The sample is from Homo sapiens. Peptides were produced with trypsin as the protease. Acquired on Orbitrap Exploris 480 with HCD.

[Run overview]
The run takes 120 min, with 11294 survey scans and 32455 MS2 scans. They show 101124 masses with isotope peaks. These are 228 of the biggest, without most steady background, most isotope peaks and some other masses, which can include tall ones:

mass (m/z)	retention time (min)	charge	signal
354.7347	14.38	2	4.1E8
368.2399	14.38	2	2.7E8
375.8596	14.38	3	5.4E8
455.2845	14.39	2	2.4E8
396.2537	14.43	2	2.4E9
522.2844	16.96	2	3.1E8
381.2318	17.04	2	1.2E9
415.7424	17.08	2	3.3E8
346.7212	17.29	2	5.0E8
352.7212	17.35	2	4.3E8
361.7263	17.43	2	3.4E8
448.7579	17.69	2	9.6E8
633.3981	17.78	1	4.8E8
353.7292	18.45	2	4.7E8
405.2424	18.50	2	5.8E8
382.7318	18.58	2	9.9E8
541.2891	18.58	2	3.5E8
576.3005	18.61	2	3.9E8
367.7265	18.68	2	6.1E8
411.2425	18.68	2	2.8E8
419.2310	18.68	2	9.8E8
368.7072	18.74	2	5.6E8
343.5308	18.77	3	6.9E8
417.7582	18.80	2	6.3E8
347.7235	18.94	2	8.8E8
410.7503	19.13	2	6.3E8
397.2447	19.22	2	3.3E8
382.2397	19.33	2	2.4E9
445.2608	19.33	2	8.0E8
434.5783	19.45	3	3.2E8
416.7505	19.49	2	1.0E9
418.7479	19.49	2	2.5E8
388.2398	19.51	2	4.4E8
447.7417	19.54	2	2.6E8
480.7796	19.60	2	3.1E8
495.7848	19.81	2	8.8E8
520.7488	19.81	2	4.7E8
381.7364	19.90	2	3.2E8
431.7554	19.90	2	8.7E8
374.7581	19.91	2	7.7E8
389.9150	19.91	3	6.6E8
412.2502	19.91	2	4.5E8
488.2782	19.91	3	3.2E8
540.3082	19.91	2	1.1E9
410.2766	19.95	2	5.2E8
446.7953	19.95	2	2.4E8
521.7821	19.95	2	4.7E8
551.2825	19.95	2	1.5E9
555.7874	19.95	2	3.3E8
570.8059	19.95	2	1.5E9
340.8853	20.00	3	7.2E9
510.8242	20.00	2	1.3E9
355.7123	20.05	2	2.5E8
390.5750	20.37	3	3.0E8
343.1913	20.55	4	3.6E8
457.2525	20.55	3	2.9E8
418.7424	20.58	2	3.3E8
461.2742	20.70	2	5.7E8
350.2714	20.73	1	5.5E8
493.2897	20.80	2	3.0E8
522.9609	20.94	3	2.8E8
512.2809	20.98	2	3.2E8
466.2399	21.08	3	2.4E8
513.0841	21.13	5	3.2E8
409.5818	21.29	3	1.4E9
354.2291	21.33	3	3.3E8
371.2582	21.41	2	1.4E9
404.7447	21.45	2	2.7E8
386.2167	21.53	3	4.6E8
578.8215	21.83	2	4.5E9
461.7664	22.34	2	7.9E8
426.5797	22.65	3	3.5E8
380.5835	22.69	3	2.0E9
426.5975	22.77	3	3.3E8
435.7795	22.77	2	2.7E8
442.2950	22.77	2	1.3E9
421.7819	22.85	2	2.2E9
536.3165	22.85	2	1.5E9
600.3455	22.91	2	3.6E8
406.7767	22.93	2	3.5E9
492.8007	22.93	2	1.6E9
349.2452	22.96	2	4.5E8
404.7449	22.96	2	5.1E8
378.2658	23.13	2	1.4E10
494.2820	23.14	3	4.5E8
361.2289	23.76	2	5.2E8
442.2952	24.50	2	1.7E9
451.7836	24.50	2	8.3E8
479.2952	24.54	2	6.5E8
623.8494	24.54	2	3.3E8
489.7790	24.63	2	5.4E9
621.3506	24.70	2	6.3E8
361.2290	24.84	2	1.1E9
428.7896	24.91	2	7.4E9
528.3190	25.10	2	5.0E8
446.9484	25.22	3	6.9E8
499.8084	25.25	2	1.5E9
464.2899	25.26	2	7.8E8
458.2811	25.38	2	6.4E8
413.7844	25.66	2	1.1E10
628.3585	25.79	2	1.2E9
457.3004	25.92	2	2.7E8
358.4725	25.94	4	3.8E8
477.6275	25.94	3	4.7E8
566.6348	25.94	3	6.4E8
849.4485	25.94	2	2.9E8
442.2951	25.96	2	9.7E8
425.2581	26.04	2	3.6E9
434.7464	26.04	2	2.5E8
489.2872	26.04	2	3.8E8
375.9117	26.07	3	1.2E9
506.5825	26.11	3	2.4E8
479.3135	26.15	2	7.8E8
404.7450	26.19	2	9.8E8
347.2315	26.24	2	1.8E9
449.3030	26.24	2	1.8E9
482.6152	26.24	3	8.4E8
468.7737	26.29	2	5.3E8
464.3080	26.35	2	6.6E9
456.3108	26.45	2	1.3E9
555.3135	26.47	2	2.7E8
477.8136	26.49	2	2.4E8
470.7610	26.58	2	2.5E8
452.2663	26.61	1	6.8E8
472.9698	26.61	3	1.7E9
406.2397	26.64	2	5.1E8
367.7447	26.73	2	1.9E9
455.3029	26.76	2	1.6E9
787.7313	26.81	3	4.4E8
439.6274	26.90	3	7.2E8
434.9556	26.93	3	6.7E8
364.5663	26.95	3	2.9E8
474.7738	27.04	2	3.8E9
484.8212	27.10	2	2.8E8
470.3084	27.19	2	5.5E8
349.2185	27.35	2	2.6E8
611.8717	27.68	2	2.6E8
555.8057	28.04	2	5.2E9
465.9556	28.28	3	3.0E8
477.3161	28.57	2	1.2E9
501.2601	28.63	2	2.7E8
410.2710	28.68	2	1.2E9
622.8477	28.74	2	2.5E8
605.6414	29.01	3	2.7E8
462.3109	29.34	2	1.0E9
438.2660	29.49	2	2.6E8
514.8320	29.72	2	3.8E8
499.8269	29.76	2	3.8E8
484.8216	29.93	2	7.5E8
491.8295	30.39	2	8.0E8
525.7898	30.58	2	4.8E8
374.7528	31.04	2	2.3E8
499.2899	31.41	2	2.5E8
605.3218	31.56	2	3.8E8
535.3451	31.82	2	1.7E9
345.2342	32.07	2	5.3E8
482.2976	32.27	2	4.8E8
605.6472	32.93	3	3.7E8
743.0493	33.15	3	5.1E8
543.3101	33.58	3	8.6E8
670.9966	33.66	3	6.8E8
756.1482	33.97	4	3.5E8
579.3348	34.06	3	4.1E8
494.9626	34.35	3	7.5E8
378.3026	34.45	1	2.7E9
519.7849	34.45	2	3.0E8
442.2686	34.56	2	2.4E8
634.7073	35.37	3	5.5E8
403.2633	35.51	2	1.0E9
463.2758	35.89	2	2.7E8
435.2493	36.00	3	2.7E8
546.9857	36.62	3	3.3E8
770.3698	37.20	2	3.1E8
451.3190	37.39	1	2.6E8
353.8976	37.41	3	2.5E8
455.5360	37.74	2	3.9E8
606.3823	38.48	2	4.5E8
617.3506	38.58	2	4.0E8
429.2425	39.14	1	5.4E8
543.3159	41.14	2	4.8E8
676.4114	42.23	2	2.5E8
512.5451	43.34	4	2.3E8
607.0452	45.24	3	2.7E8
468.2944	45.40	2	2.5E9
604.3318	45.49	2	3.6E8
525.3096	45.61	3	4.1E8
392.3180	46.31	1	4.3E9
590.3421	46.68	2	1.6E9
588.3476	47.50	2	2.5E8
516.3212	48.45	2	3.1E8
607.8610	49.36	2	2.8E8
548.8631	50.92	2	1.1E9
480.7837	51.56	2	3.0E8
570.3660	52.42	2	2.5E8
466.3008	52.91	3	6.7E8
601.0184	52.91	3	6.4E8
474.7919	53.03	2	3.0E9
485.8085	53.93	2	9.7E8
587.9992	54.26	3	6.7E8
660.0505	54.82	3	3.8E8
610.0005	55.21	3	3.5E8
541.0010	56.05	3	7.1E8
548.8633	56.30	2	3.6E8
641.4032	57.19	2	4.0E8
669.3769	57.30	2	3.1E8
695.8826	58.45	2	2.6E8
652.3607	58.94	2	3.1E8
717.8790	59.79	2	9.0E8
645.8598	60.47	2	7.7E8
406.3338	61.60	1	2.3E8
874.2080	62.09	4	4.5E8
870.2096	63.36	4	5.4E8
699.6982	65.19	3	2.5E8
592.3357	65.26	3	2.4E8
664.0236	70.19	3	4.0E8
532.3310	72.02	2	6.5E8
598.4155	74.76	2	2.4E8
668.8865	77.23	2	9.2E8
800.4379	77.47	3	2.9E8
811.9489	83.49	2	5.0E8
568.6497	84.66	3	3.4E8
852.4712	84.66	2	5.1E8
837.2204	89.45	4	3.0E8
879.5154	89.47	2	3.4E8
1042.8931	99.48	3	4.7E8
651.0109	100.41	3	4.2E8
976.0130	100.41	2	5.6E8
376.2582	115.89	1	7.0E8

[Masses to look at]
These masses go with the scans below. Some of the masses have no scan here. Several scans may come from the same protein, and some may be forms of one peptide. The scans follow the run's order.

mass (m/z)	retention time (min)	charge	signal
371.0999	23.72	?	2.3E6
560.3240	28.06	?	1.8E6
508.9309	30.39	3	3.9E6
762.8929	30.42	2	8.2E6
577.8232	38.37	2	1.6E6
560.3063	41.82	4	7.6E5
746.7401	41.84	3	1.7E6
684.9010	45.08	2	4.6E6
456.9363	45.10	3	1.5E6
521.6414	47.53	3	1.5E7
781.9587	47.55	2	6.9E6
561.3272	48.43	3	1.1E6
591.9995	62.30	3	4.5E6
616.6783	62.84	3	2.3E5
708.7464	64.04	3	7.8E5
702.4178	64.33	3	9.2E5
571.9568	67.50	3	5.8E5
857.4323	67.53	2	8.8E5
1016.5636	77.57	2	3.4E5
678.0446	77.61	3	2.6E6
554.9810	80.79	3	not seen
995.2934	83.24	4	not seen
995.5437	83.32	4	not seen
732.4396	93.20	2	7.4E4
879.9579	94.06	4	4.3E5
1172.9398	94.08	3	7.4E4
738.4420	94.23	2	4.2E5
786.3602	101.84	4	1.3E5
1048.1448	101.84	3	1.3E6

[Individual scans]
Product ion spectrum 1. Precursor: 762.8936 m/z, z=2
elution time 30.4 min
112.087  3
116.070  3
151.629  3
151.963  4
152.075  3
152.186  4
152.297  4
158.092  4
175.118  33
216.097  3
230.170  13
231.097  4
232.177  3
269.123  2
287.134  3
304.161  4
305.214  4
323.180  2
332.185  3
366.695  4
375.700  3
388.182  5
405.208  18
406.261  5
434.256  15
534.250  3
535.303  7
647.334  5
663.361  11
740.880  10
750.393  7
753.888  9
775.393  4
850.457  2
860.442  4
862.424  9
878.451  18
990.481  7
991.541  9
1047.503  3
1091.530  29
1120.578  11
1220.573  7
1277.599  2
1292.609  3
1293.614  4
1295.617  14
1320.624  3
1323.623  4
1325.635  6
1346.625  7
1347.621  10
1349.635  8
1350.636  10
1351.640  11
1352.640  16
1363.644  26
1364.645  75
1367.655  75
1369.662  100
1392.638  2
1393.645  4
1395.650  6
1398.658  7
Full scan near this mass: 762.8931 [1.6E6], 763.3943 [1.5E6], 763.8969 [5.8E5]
Annotated peaks:
175.118,y1 +R
304.161,y2 +E
405.208,y3 +T
534.250,y4 +E
647.334,y5 +L
775.393,y6 +Q
862.424,y7 +S
990.481,y8 +Q
1091.530,y9 +T
434.256,b1 +(+304.21)-E
535.303,b2 +T
663.361,b3 +Q
750.393,b4 +S
878.451,b5 +Q
991.541,b6 +L
1120.578,b7 +E
158.092,y1-17
287.134,y2-17
388.182,y3-17
860.442,b5-18
406.261,a1
850.457,a5
753.888,prec-18(2+)
112.087,Imm-R-17
305.214,tag ion
Best match: (+304.21)-ETQSQLETER (confident)
Protein: Desmoplakin (DSP, P15924)

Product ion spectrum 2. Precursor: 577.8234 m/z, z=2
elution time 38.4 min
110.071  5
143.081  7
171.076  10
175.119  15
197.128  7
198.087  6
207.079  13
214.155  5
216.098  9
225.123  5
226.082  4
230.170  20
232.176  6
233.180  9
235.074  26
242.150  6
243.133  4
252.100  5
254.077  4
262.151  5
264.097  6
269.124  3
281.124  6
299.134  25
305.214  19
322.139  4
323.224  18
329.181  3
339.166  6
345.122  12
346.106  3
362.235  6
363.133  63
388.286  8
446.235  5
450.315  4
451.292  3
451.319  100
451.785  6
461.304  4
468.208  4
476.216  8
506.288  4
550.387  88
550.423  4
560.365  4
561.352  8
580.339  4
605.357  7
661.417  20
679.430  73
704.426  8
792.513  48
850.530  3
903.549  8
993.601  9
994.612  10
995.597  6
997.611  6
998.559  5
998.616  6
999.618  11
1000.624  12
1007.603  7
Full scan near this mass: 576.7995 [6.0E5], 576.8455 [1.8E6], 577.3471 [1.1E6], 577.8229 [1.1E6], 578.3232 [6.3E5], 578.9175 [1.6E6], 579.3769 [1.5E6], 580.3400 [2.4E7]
Annotated peaks:
451.319,y1 +K(+304.21)
550.387,y2 +V
679.430,y3 +E
792.513,y4 +L
1007.603,y6 +SQ
235.074,b2 +M(+15.99)S
363.133,b3 +Q
476.216,b4 +L
661.417,y3-18
903.549,y5-17
451.785,y5-18(2+)
171.076,b2-64
299.134,b3-64
345.122,b3-18
346.106,b3-17
207.079,a2
198.087,internal SQ-18
214.155,internal QL-28
216.098,internal SQ
225.123,internal LE-18
242.150,internal QL
243.133,internal LE
329.181,internal SQL
305.214,tag ion
Best match: M(+15.99)SQLEVK(+304.21) (confident)
Protein: Desmoplakin (DSP, P15924)

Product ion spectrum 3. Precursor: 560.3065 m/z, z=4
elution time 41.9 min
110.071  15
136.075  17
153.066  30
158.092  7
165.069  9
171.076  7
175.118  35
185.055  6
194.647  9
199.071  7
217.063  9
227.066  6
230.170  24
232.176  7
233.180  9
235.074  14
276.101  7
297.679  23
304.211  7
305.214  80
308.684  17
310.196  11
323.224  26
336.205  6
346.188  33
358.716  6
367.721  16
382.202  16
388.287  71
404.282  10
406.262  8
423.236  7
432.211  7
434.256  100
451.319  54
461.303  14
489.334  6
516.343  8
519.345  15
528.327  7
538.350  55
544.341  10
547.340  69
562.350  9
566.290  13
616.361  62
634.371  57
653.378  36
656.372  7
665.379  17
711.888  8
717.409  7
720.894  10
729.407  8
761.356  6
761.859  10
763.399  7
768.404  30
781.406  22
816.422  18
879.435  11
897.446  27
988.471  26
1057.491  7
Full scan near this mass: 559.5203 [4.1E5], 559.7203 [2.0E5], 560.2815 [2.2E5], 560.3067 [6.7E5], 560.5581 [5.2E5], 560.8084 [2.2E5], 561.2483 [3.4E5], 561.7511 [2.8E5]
Annotated peaks:
451.319,y1 +K(+304.21)
538.350,y2 +S
653.378,y3 +D
768.404,y4 +D
897.446,y5 +E
665.379,y6(2+) +K(+304.21)
729.407,y7(2+) +Q
434.256,b1 +(+304.21)-E
547.340,b2 +I
634.371,b3 +S
781.406,b4 +M(+15.99)
879.435,y5-18
656.372,y6-18(2+)
720.894,y7-17(2+)
616.361,b3-18
717.409,b4-64
763.399,b4-18
406.262,a1
519.345,a2
217.063,internal SM(+15.99)-18
235.074,internal SM(+15.99)
276.101,internal M(+15.99)Q
544.341,internal K(+304.21)E-18
562.350,internal K(+304.21)E
305.214,tag ion
Best match: (+304.21)-EISM(+15.99)QK(+304.21)EDDSK(+304.21) (confident)
Protein: Desmoplakin (DSP, P15924)

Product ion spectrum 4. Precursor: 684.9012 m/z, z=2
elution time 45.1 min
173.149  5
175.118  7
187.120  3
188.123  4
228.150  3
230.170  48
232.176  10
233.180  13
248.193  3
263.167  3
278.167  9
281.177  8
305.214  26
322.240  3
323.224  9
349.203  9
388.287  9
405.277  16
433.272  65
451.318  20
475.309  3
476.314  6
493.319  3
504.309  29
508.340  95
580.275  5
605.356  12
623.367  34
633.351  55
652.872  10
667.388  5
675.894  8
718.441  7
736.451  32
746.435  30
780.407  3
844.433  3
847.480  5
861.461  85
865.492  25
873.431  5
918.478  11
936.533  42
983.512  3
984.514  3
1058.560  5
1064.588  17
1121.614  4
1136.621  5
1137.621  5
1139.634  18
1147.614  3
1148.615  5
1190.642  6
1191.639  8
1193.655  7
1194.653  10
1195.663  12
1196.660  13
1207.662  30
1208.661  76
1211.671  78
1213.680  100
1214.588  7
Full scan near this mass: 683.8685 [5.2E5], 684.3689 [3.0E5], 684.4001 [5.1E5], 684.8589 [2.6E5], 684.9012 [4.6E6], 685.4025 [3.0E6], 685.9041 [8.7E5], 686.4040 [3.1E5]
Annotated peaks:
451.318,y1 +K(+304.21)
508.340,y2 +G
623.367,y3 +D
736.451,y4 +L
865.492,y5 +E
936.533,y6 +A
433.272,b1 +(+304.21)-Q
504.309,b2 +A
633.351,b3 +E
746.435,b4 +L
861.461,b5 +D
918.478,b6 +G
718.441,y4-18
847.480,y5-18
844.433,b5-17
405.277,a1
476.314,a2
605.356,a3
675.894,prec-18(2+)
305.214,tag ion
Best match: (+304.21)-QAELDGK(+304.21) (confident)
Protein: Desmoplakin (DSP, P15924)

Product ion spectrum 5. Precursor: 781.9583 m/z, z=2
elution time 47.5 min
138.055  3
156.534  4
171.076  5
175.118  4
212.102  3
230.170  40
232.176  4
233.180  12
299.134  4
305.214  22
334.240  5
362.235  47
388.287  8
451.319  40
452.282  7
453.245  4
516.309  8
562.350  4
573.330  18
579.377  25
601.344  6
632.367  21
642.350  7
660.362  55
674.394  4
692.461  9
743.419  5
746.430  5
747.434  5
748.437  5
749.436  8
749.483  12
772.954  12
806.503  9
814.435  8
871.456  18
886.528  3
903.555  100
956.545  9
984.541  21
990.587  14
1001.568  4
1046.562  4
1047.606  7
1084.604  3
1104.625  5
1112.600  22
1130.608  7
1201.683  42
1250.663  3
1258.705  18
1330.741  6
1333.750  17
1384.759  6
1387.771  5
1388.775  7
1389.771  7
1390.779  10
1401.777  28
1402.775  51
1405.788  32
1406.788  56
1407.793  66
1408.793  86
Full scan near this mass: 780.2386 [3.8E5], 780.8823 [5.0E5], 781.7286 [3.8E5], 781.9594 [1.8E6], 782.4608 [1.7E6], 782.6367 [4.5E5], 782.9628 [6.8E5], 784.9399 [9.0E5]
Annotated peaks:
451.319,y1 +K(+304.21)
579.377,y2 +Q
692.461,y3 +L
749.483,y4 +G
806.503,y5 +G
903.555,y6 +P
452.282,y6(2+)
990.587,y7 +S
1047.606,y8 +G
1104.625,y9 +G
1201.683,y10 +P
601.344,y10(2+)
362.235,b1 +(+304.21)-G
516.309,b3 +PG
573.330,b4 +G
660.362,b5 +S
814.435,b7 +PG
871.456,b8 +G
984.541,b9 +L
1112.600,b10 +Q
562.350,y2-17
886.528,y6-17
642.350,b5-18
334.240,a1
632.367,a5
956.545,a9
1084.604,a10
772.954,prec-18(2+)
212.102,internal PGG
299.134,internal PGGS
453.245,internal PGGLQ
305.214,tag ion
Best match: (+304.21)-GPGGSPGGLQK(+304.21) (confident)
Protein: Protein phosphatase 1 regulatory subunit 14A (PPP1R14A, Q96A00)

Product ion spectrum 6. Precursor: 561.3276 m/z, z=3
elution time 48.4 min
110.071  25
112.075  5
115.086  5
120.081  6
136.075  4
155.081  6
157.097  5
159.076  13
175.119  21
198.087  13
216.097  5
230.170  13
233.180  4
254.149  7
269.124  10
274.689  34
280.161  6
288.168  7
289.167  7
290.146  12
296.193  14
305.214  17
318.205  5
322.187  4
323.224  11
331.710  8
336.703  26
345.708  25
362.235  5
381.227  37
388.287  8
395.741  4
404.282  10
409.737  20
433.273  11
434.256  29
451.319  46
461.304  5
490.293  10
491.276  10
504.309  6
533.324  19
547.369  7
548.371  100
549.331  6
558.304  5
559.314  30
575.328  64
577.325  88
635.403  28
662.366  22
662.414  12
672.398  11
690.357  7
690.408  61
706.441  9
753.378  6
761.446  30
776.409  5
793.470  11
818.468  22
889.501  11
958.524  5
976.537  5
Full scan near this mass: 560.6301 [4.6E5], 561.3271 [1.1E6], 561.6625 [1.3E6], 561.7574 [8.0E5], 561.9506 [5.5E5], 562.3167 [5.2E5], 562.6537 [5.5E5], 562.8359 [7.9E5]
Annotated peaks:
451.319,y1 +K(+304.21)
548.371,y2 +P
274.689,y2(2+)
635.403,y3 +S
318.205,y3(2+)
706.441,y4 +A
793.470,y5 +S
362.235,b1 +(+304.21)-G
433.273,b2 +A
490.293,b3 +G
577.325,b4 +S
690.408,b5 +I
761.446,b6 +A
818.468,b7 +G
889.501,b8 +A
976.537,b9 +S
559.314,b4-18
672.398,b5-18
958.524,b9-18
549.331,a4
662.414,a5
159.076,internal AS
198.087,internal AGS-18
216.097,internal AGS
305.214,tag ion
Best match: (+304.21)-GAGSIAGASASPK(+304.21) (confident)
Protein: Desmoplakin (DSP, P15924)

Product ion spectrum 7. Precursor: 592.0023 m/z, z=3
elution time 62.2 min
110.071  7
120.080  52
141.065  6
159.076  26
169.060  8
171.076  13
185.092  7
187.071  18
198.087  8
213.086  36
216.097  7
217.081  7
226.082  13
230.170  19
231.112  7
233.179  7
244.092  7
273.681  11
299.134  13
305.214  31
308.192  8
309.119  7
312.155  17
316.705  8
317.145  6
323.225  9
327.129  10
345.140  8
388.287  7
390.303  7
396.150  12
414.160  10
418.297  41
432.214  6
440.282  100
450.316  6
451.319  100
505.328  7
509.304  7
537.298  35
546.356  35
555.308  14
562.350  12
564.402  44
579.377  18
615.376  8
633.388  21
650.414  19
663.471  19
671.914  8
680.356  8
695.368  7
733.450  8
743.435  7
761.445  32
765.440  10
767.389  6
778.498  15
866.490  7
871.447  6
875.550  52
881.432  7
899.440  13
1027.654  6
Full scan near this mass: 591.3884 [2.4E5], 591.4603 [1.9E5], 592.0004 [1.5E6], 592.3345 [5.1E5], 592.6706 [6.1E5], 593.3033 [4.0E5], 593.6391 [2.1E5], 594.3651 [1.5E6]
Annotated peaks:
451.319,y1 +K(+304.21)
579.377,y2 +Q
650.414,y3 +A
765.440,y4 +D
866.490,y5 +T
418.297,b1 +(+304.21)-I
546.356,b2 +Q
633.388,b3 +S
761.445,b4 +Q
562.350,y2-17
615.376,b3-18
743.435,b4-18
390.303,a1
733.450,a4
120.080,Imm-F
305.214,tag ion
Best match: (+304.21)-IQSQFTDAQK(+304.21) (confident)
Protein: Desmoplakin (DSP, P15924)

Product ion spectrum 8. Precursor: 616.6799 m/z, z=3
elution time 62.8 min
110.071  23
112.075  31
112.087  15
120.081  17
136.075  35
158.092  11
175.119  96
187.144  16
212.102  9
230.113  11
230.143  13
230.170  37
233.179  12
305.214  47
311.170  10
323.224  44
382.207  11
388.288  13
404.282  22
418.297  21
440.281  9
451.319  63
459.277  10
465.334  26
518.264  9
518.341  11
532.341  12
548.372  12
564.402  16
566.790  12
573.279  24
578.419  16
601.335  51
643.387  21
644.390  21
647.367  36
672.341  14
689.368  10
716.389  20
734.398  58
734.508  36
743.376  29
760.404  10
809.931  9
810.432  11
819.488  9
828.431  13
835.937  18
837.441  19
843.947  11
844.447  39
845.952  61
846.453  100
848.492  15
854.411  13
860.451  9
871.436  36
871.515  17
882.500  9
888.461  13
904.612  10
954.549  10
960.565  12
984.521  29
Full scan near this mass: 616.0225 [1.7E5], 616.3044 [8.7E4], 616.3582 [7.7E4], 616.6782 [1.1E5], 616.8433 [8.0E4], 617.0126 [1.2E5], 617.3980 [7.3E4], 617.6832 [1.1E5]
Annotated peaks:
175.119,y1 +R
459.277,y3 +QR
230.143,y3(2+)
689.368,y5 +TE
760.404,y6 +A
888.461,y7 +Q
601.335,y10(2+) +SIL
418.297,b1 +(+304.21)-L
532.341,b2 +N
647.367,b3 +D
734.398,b4 +S
960.565,b6 +IL
158.092,y1-17
672.341,y5-17
743.376,y6-17
871.436,y7-17
984.521,y8-17
716.389,b4-18
112.087,Imm-R-17
305.214,tag ion
Best match: (+304.21)-LNDSILQATEQRR (confident)
Protein: Desmoplakin (DSP, P15924)

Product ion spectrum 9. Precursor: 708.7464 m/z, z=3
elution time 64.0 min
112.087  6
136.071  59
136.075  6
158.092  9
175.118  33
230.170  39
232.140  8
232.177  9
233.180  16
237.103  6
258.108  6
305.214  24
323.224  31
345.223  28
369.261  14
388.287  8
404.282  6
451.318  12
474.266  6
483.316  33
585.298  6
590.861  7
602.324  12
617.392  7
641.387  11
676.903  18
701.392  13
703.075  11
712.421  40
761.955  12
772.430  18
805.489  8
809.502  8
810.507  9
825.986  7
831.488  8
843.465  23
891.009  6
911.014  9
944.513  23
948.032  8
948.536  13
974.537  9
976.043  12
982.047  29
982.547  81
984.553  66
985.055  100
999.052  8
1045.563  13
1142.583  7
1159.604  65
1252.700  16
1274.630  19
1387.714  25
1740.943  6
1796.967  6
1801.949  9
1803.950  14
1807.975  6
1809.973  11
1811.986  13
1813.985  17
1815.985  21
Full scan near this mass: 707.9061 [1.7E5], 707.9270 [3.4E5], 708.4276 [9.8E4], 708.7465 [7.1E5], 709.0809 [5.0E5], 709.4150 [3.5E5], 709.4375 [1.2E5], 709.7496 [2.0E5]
Annotated peaks:
175.118,y1 +R
232.140,y2 +G
345.223,y3 +L
474.266,y4 +E
602.324,y5 +Q
701.392,y6 +V
772.430,y7 +A
843.465,y8 +A
944.513,y9 +T
1045.563,y10 +T
1159.604,y11 +N
1274.630,y12 +D
1387.714,y13 +L
369.261,b1(2+) +(+304.21)-K(+304.21)
483.316,b3(2+) +LD
590.861,b5(2+) +NT
641.387,b6(2+) +T
676.903,b7(2+) +A
712.421,b8(2+) +A
761.955,b9(2+) +V
825.986,b10(2+) +Q
158.092,y1-17
585.298,y5-17
1142.583,y11-17
703.075,prec-17(3+)
112.087,Imm-R-17
305.214,tag ion
Best match: (+304.21)-K(+304.21)LDNTTAAVQELGR (confident)
Protein: Early endosome antigen 1 (EEA1, Q15075)

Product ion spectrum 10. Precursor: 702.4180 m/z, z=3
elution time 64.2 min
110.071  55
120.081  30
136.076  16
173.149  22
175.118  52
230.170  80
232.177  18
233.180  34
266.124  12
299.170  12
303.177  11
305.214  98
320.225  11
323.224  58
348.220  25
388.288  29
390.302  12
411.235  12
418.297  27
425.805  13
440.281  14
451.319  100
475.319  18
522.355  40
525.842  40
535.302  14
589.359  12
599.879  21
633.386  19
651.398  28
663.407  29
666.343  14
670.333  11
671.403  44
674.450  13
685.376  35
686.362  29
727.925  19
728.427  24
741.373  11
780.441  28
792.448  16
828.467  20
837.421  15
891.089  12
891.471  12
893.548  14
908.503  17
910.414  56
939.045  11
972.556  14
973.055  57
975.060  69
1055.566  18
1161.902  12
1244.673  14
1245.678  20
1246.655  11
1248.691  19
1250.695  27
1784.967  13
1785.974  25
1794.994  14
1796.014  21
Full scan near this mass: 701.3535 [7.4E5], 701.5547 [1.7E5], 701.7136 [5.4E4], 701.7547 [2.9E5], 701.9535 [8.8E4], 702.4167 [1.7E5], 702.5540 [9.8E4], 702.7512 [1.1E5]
Annotated peaks:
451.319,y1 +K(+304.21)
522.355,y2 +A
651.398,y3 +E
780.441,y4 +E
908.503,y5 +Q
1055.566,y6 +F
418.297,b1 +(+304.21)-L
425.805,b2(2+) +K(+304.21)
525.842,b4(2+) +AE
663.407,b6(2+) +FQ
727.925,b7(2+) +E
792.448,b8(2+) +E
633.386,y3-18
891.471,y5-17
390.302,a1
120.081,Imm-F
305.214,tag ion
728.427,b7(2+)+i
Best match: (+304.21)-LK(+304.21)AEFQEEAK(+304.21) (confident)
Protein: Desmoplakin (DSP, P15924)

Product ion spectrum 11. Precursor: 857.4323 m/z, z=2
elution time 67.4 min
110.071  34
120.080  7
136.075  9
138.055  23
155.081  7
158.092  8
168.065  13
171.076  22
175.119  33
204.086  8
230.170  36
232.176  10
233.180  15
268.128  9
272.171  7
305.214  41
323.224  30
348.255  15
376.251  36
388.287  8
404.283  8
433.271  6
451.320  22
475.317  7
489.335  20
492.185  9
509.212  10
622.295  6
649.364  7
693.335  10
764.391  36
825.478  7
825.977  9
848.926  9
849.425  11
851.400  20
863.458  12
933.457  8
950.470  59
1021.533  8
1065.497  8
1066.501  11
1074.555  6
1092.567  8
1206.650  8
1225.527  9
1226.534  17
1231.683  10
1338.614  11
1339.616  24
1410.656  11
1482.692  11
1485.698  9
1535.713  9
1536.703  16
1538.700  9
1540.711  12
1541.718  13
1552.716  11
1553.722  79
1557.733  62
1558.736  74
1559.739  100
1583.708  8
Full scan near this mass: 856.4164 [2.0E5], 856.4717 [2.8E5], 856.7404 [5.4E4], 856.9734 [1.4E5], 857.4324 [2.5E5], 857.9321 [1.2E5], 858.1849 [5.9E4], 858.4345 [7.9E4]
Annotated peaks:
175.119,y1 +R
509.212,y4 +SC(+57.02)S
622.295,y5 +I
693.335,y6 +A
851.400,y8 +GT
950.470,y9 +V
1065.497,y10 +D
1225.527,y11 +C(+57.02)
1338.614,y12 +L
376.251,b1 +(+304.21)-A
489.335,b2 +L
649.364,b3 +C(+57.02)
764.391,b4 +D
863.458,b5 +V
1021.533,b7 +GT
1092.567,b8 +A
158.092,y1-17
492.185,y4-17
1074.555,b8-18
348.255,a1
305.214,tag ion
1066.501,y10+i
Best match: (+304.21)-ALC(+57.02)DVGTAISC(+57.02)SR (confident)
Protein: Vitamin K epoxide reductase complex subunit 1 (VKORC1, Q9BQB6)

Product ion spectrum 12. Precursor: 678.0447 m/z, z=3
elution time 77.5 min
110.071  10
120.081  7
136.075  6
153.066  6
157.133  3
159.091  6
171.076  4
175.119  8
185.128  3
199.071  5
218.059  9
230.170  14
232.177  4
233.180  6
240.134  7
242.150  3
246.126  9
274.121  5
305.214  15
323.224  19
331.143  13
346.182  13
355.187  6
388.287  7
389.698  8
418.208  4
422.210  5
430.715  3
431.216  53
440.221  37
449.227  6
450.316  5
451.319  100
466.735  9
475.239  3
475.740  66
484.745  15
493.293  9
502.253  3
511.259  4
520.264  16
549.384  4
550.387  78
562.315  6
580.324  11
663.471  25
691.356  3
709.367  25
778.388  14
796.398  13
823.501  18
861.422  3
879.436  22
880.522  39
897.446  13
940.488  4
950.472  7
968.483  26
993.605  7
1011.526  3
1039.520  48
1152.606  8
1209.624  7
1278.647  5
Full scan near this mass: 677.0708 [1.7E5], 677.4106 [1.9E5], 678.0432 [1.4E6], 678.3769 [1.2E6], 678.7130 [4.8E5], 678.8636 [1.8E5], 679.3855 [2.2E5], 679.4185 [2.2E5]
Annotated peaks:
451.319,y1 +K(+304.21)
550.387,y2 +V
663.471,y3 +L
823.501,y4 +C(+57.02)
880.522,y5 +G
993.605,y6 +L
493.293,b2 +(+304.21)-ST
580.324,b3 +S
709.367,b4 +E
796.398,b5 +S
897.446,b6 +T
968.483,b7 +A
1039.520,b8 +A
1152.606,b9 +L
1209.624,b10 +G
562.315,b3-18
691.356,b4-18
778.388,b5-18
879.436,b6-18
950.472,b7-18
940.488,a7
1011.526,a8
157.133,internal AL-28
185.128,internal AL
218.059,internal GC(+57.02)
242.150,internal ALG
246.126,internal C(+57.02)L-28
274.121,internal C(+57.02)L
331.143,internal LGC(+57.02)
305.214,tag ion
Best match: (+304.21)-STSESTAALGC(+57.02)LVK(+304.21) (confident)
Protein: Immunoglobulin heavy constant gamma 2 (IGHG2, P01859) (or a close relative)

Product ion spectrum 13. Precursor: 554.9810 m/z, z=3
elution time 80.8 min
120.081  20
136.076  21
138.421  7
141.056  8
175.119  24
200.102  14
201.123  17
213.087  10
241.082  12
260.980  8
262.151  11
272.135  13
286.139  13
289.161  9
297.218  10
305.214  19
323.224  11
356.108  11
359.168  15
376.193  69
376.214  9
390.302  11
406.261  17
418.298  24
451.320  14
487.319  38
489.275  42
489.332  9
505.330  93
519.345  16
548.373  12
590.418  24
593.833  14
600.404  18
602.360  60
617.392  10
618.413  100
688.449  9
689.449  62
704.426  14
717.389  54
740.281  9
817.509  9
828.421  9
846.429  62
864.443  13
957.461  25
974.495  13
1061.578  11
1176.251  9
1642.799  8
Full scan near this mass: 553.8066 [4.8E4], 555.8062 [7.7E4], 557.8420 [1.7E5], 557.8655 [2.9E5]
Annotated peaks:
175.119,y1 +R
289.161,y2 +N
376.193,y3 +S
489.275,y4 +I
602.360,y5 +L
717.389,y6 +D
846.429,y7 +E
974.495,y8 +Q
418.298,b1 +(+304.21)-L
505.330,b2 +S
618.413,b3 +L
689.449,b4 +A
817.509,b5 +Q
1061.578,b7 +ED
272.135,y2-17
359.168,y3-17
828.421,y7-18
957.461,y8-17
487.319,b2-18
600.404,b3-18
390.302,a1
590.418,a3
200.102,internal AQ
201.123,internal SL
305.214,tag ion
Best match: (+304.21)-LSLAQEDLISNR (confident)
Protein: Early endosome antigen 1 (EEA1, Q15075)

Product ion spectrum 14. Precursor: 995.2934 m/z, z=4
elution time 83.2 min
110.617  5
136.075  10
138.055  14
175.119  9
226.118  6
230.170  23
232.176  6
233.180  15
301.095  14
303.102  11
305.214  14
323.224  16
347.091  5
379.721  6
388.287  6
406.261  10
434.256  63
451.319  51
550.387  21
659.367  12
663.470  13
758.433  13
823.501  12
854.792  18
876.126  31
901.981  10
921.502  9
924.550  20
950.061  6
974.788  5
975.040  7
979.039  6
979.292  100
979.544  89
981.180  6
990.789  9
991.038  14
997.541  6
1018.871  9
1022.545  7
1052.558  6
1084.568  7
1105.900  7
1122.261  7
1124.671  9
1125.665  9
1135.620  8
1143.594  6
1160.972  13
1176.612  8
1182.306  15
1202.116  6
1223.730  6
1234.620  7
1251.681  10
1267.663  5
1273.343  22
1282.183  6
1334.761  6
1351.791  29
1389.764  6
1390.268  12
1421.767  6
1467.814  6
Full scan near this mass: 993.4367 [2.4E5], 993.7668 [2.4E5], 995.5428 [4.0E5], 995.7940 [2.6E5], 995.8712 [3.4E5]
Annotated peaks:
451.319,y1 +K(+304.21)
550.387,y2 +V
663.470,y3 +L
823.501,y4 +C(+57.02)
924.550,y5 +T
1124.671,y7 +SL
1223.730,y8 +V
1351.791,y9 +Q
950.061,y11(2+) +K(+304.21)N(+0.98)
1421.767,y19(2+)
434.256,b1 +(+304.21)-E
659.367,b3 +PQ
758.433,b4 +V
921.502,b5 +Y
1022.545,b6 +T
1135.620,b7 +L
876.126,b17(3+)
1334.761,y9-17
1389.764,y19-64(2+)
406.261,a1
979.039,prec-64(4+)
990.789,prec-17(4+)
136.075,Imm-Y
305.214,tag ion
979.292,prec-64(4+)+i
979.544,prec-64(4+)+2i
991.038,prec-17(4+)+i
1125.665,y7+i
1390.268,y19-64(2+)+i
Best match: (+304.21)-EPQVYTLPPSREEM(+15.99)TK(+304.21)N(+0.98)QVSLTC(+57.02)LVK(+304.21) picked at isotope +1 (probable)
Protein: Immunoglobulin heavy constant gamma 2 (IGHG2, P01859) (or a close relative)

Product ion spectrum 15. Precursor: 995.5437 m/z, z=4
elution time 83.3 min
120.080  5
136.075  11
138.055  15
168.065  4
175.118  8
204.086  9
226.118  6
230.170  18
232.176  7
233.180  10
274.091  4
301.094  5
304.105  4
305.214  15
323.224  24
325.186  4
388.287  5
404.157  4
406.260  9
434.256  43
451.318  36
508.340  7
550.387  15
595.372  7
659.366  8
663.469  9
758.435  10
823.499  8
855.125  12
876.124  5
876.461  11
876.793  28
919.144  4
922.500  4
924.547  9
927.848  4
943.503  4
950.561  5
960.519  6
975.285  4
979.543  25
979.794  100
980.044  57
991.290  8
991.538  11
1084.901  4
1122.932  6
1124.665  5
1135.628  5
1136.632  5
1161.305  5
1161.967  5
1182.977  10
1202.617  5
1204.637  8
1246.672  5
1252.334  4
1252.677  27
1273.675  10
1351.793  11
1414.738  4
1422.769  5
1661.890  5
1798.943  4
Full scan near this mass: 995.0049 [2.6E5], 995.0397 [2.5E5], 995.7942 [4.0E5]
Annotated peaks:
451.318,y1 +K(+304.21)
550.387,y2 +V
663.469,y3 +L
823.499,y4 +C(+57.02)
924.547,y5 +T
1124.665,y7 +SL
1351.793,y9 +QV
434.256,b1 +(+304.21)-E
659.366,b3 +PQ
758.435,b4 +V
1135.628,b7 +YTL
876.124,b17(3+)
406.260,a1
325.186,internal PQV
136.075,Imm-Y
305.214,tag ion
876.461,b17(3+)+i
876.793,b17(3+)+2i
1136.632,b7+i
Best match: (+304.21)-EPQVYTLPPSREEM(+15.99)TK(+304.21)N(+0.98)QVSLTC(+57.02)LVK(+304.21) picked at isotope +2 (likely)
Protein: Immunoglobulin heavy constant gamma 2 (IGHG2, P01859) (or a close relative), if the peptide is right

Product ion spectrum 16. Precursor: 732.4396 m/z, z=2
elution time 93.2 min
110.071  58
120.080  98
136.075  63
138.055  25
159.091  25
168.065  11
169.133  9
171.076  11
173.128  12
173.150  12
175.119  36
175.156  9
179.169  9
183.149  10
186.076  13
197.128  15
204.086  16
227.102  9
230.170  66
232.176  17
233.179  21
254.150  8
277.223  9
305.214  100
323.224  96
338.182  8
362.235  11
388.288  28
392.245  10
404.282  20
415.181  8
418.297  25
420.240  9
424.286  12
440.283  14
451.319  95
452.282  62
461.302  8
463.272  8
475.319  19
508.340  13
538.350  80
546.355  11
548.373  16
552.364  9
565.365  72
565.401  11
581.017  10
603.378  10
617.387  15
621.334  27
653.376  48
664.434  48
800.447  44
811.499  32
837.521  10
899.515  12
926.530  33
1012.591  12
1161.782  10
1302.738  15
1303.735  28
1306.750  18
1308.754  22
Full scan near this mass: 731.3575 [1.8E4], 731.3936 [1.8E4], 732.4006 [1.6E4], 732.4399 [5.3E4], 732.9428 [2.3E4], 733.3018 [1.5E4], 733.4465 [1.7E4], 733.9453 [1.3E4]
Annotated peaks:
451.319,y1 +K(+304.21)
538.350,y2 +S
653.376,y3 +N(+0.98)
800.447,y4 +F
899.515,y5 +V
1012.591,y6 +L
452.282,b1 +(+304.21)-F
565.365,b2 +L
664.434,b3 +V
811.499,b4 +F
926.530,b5 +N(+0.98)
424.286,a1
120.080,Imm-F
305.214,tag ion
Best match: (+304.21)-FLVFN(+0.98)SK(+304.21) (confident)
Protein: Glycerol kinase (GK, P32189) (or a close relative)

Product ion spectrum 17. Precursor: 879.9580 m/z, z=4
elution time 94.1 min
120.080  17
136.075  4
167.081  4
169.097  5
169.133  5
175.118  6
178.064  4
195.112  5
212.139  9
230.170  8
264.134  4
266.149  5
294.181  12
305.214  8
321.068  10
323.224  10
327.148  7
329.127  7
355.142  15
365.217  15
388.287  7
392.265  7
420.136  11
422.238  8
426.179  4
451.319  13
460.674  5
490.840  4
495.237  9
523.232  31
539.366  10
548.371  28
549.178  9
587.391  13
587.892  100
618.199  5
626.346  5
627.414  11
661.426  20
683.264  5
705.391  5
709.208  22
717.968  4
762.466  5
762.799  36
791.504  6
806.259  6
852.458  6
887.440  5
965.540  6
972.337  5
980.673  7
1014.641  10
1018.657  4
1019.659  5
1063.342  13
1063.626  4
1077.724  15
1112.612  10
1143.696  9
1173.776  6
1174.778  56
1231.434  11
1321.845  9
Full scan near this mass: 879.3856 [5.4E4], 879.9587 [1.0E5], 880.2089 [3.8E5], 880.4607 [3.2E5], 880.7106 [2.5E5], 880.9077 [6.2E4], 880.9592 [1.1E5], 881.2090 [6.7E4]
Annotated peaks:
451.319,y1 +K(+304.21)
548.371,y2 +P
980.673,y3 +K(+304.21)
490.840,y3(2+)
1077.724,y4 +P
539.366,y4(2+)
1174.778,y5 +P
587.892,y5(2+)
392.265,y5(3+)
1321.845,y6 +F
661.426,y6(2+)
717.968,y7(2+) +L
791.504,y8(2+) +F
1143.696,y16(2+)
762.799,y16(3+)
321.068,b2 +C(+57.02)C(+57.02)
420.136,b3 +V
549.178,b4 +E
709.208,b5 +C(+57.02)
806.259,b6 +P
1063.342,b8 +PC(+57.02)
1231.434,b10 +PA
169.097,internal PA
195.112,internal PP
266.149,internal PAP
294.181,internal PPV
329.127,internal C(+57.02)PA
355.142,internal C(+57.02)PP
365.217,internal APPV
422.238,internal PPVAG
426.179,internal PC(+57.02)PA
523.232,internal PPC(+57.02)PA
627.414,internal PPK(+304.21)
120.080,Imm-F
305.214,tag ion
Best match: C(+57.02)C(+57.02)VEC(+57.02)PPC(+57.02)PAPPVAGPSVFLFPPK(+304.21)PK(+304.21) (confident)
Protein: Immunoglobulin heavy constant gamma 2 (IGHG2, P01859)

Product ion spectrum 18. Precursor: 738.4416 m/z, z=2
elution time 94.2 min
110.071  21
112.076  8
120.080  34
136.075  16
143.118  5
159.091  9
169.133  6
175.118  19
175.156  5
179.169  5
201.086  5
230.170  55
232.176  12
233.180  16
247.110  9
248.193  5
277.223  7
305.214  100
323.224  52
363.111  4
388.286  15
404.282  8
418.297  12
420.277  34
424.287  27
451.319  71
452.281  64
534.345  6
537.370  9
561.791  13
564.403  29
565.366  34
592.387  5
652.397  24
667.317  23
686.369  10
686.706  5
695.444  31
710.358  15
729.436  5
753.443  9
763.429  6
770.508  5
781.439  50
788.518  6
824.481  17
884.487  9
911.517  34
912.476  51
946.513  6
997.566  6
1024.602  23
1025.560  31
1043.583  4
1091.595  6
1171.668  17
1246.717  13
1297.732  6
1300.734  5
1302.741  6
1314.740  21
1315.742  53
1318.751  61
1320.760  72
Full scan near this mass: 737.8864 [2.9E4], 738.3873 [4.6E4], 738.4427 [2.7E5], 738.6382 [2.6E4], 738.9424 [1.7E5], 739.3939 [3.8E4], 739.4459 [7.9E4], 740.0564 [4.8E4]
Annotated peaks:
451.319,y1 +K(+304.21)
564.403,y2 +L
695.444,y3 +M
824.481,y4 +E
911.517,y5 +S
1024.602,y6 +L
452.281,b1 +(+304.21)-F
565.366,b2 +L
652.397,b3 +S
781.439,b4 +E
912.476,b5 +M
1025.560,b6 +L
763.429,b4-18
424.287,a1
537.370,a2
753.443,a4
884.487,a5
997.566,a6
729.436,prec-18(2+)
120.080,Imm-F
305.214,tag ion
Best match: (+304.21)-FLSEMLK(+304.21) (confident)
Protein: Desmoplakin (DSP, P15924)

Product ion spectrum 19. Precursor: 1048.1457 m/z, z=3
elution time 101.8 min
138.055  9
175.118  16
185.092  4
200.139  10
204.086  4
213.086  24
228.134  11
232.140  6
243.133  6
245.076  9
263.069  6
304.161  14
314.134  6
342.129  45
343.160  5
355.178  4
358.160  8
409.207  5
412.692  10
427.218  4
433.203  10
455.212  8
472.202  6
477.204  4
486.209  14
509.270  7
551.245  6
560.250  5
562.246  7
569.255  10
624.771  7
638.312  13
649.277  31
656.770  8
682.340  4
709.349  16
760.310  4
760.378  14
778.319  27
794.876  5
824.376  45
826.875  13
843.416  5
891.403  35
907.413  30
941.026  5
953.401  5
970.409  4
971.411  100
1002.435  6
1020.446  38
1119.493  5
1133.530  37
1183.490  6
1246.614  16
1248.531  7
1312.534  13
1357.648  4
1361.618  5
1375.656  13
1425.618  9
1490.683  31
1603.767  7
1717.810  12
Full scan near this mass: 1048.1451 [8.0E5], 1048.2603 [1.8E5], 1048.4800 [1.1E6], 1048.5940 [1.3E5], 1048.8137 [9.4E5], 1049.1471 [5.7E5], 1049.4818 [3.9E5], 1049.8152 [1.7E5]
Annotated peaks:
175.118,y1 +R
304.161,y2 +E
433.203,y3 +E
562.246,y4 +E
649.277,y5 +S
778.319,y6 +E
891.403,y7 +L
1020.446,y8 +E
1133.530,y9 +L
1246.614,y10 +L
1375.656,y11 +E
1490.683,y12 +D
1603.767,y13 +I
1717.810,y14 +N
509.270,b2 +(+304.21)-GM(+15.99)
638.312,b3 +E
709.349,b4 +A
824.376,b5 +D
971.411,b6 +M(+15.99)
1183.490,b8 +PD
1312.534,b9 +E
1425.618,b10 +I
760.310,y6-18
1002.435,y8-18
1357.648,y11-18
760.378,b5-64
907.413,b6-64
953.401,b6-18
1119.493,b8-64
1248.531,b9-64
1361.618,b10-64
185.092,internal PD-28
200.139,internal IN-28
213.086,internal PD
228.134,internal IN
243.133,internal EI
245.076,internal DE
263.069,internal DM(+15.99)
342.129,internal PDE
343.160,internal NID
358.160,internal DEI
455.212,internal PDEI
472.202,internal DEIN
569.255,internal PDEIN
682.340,internal PDEINI
Best match: (+304.21)-GM(+15.99)EADM(+15.99)PDEINIDELLELESEEER (confident)
Protein: Protein phosphatase 1 regulatory subunit 14A (PPP1R14A, Q96A00)

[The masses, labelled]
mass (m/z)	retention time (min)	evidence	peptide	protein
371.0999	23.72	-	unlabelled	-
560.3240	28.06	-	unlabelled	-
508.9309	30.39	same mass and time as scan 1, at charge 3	(+304.21)-ETQSQLETER	DSP
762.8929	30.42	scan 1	(+304.21)-ETQSQLETER	DSP
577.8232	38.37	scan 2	M(+15.99)SQLEVK(+304.21)	DSP
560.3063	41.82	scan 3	(+304.21)-EISM(+15.99)QK(+304.21)EDDSK(+304.21)	DSP
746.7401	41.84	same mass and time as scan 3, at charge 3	(+304.21)-EISM(+15.99)QK(+304.21)EDDSK(+304.21)	DSP
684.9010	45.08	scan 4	(+304.21)-QAELDGK(+304.21)	DSP
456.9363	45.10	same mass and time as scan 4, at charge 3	(+304.21)-QAELDGK(+304.21)	DSP
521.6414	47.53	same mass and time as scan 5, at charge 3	(+304.21)-GPGGSPGGLQK(+304.21)	PPP1R14A
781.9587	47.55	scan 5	(+304.21)-GPGGSPGGLQK(+304.21)	PPP1R14A
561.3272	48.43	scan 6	(+304.21)-GAGSIAGASASPK(+304.21)	DSP
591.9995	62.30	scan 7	(+304.21)-IQSQFTDAQK(+304.21)	DSP
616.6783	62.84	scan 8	(+304.21)-LNDSILQATEQRR	DSP
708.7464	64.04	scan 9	(+304.21)-K(+304.21)LDNTTAAVQELGR	EEA1
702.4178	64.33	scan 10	(+304.21)-LK(+304.21)AEFQEEAK(+304.21)	DSP
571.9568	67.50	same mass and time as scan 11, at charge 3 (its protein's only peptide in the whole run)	(+304.21)-ALC(+57.02)DVGTAISC(+57.02)SR	VKORC1 (rests on one peptide)
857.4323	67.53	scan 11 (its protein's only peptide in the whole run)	(+304.21)-ALC(+57.02)DVGTAISC(+57.02)SR	VKORC1 (rests on one peptide)
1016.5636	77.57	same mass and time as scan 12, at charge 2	(+304.21)-STSESTAALGC(+57.02)LVK(+304.21)	IGHG2 (or a close relative)
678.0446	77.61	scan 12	(+304.21)-STSESTAALGC(+57.02)LVK(+304.21)	IGHG2 (or a close relative)
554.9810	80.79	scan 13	(+304.21)-LSLAQEDLISNR	EEA1
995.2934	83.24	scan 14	(+304.21)-EPQVYTLPPSREEM(+15.99)TK(+304.21)N(+0.98)QVSLTC(+57.02)LVK(+304.21) picked at isotope +1	IGHG2 (or a close relative)
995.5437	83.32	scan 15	(+304.21)-EPQVYTLPPSREEM(+15.99)TK(+304.21)N(+0.98)QVSLTC(+57.02)LVK(+304.21) picked at isotope +2 (uncertain)	IGHG2 (or a close relative), if the peptide is right
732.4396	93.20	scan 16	(+304.21)-FLVFN(+0.98)SK(+304.21)	GK (or a close relative)
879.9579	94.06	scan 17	C(+57.02)C(+57.02)VEC(+57.02)PPC(+57.02)PAPPVAGPSVFLFPPK(+304.21)PK(+304.21)	IGHG2
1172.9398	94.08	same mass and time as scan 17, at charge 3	C(+57.02)C(+57.02)VEC(+57.02)PPC(+57.02)PAPPVAGPSVFLFPPK(+304.21)PK(+304.21)	IGHG2
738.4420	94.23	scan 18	(+304.21)-FLSEMLK(+304.21)	DSP
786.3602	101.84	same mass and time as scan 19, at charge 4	(+304.21)-GM(+15.99)EADM(+15.99)PDEINIDELLELESEEER	PPP1R14A
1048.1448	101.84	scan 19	(+304.21)-GM(+15.99)EADM(+15.99)PDEINIDELLELESEEER	PPP1R14A

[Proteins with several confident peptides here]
- Scans 1, 2, 3, 4, 6, 7, 8, 10 and 18: 9 peptides of Desmoplakin (DSP, P15924). These scans cover residues 316-322, 608-617, 1016-1022, 1085-1091, 1223-1233, 1256-1268, 1330-1339, 1923-1932 and 2014-2026 of its 2871 residues.
- Scans 5 and 19: 2 peptides of Protein phosphatase 1 regulatory subunit 14A (PPP1R14A, Q96A00). These scans cover residues 22-32 and 66-89 of its 147 residues.
- Scans 9 and 13: 2 peptides of Early endosome antigen 1 (EEA1, Q15075). These scans cover residues 1056-1067 and 1319-1332 of its 1411 residues.
- Scans 12, 14 and 17: 3 peptides of Immunoglobulin heavy constant gamma 2 (IGHG2, P01859). These scans cover residues 17-30, 102-127 and 224-249 of its 395 residues. 2 of the peptides could also come from a close relative. Scan 15 may belong here too.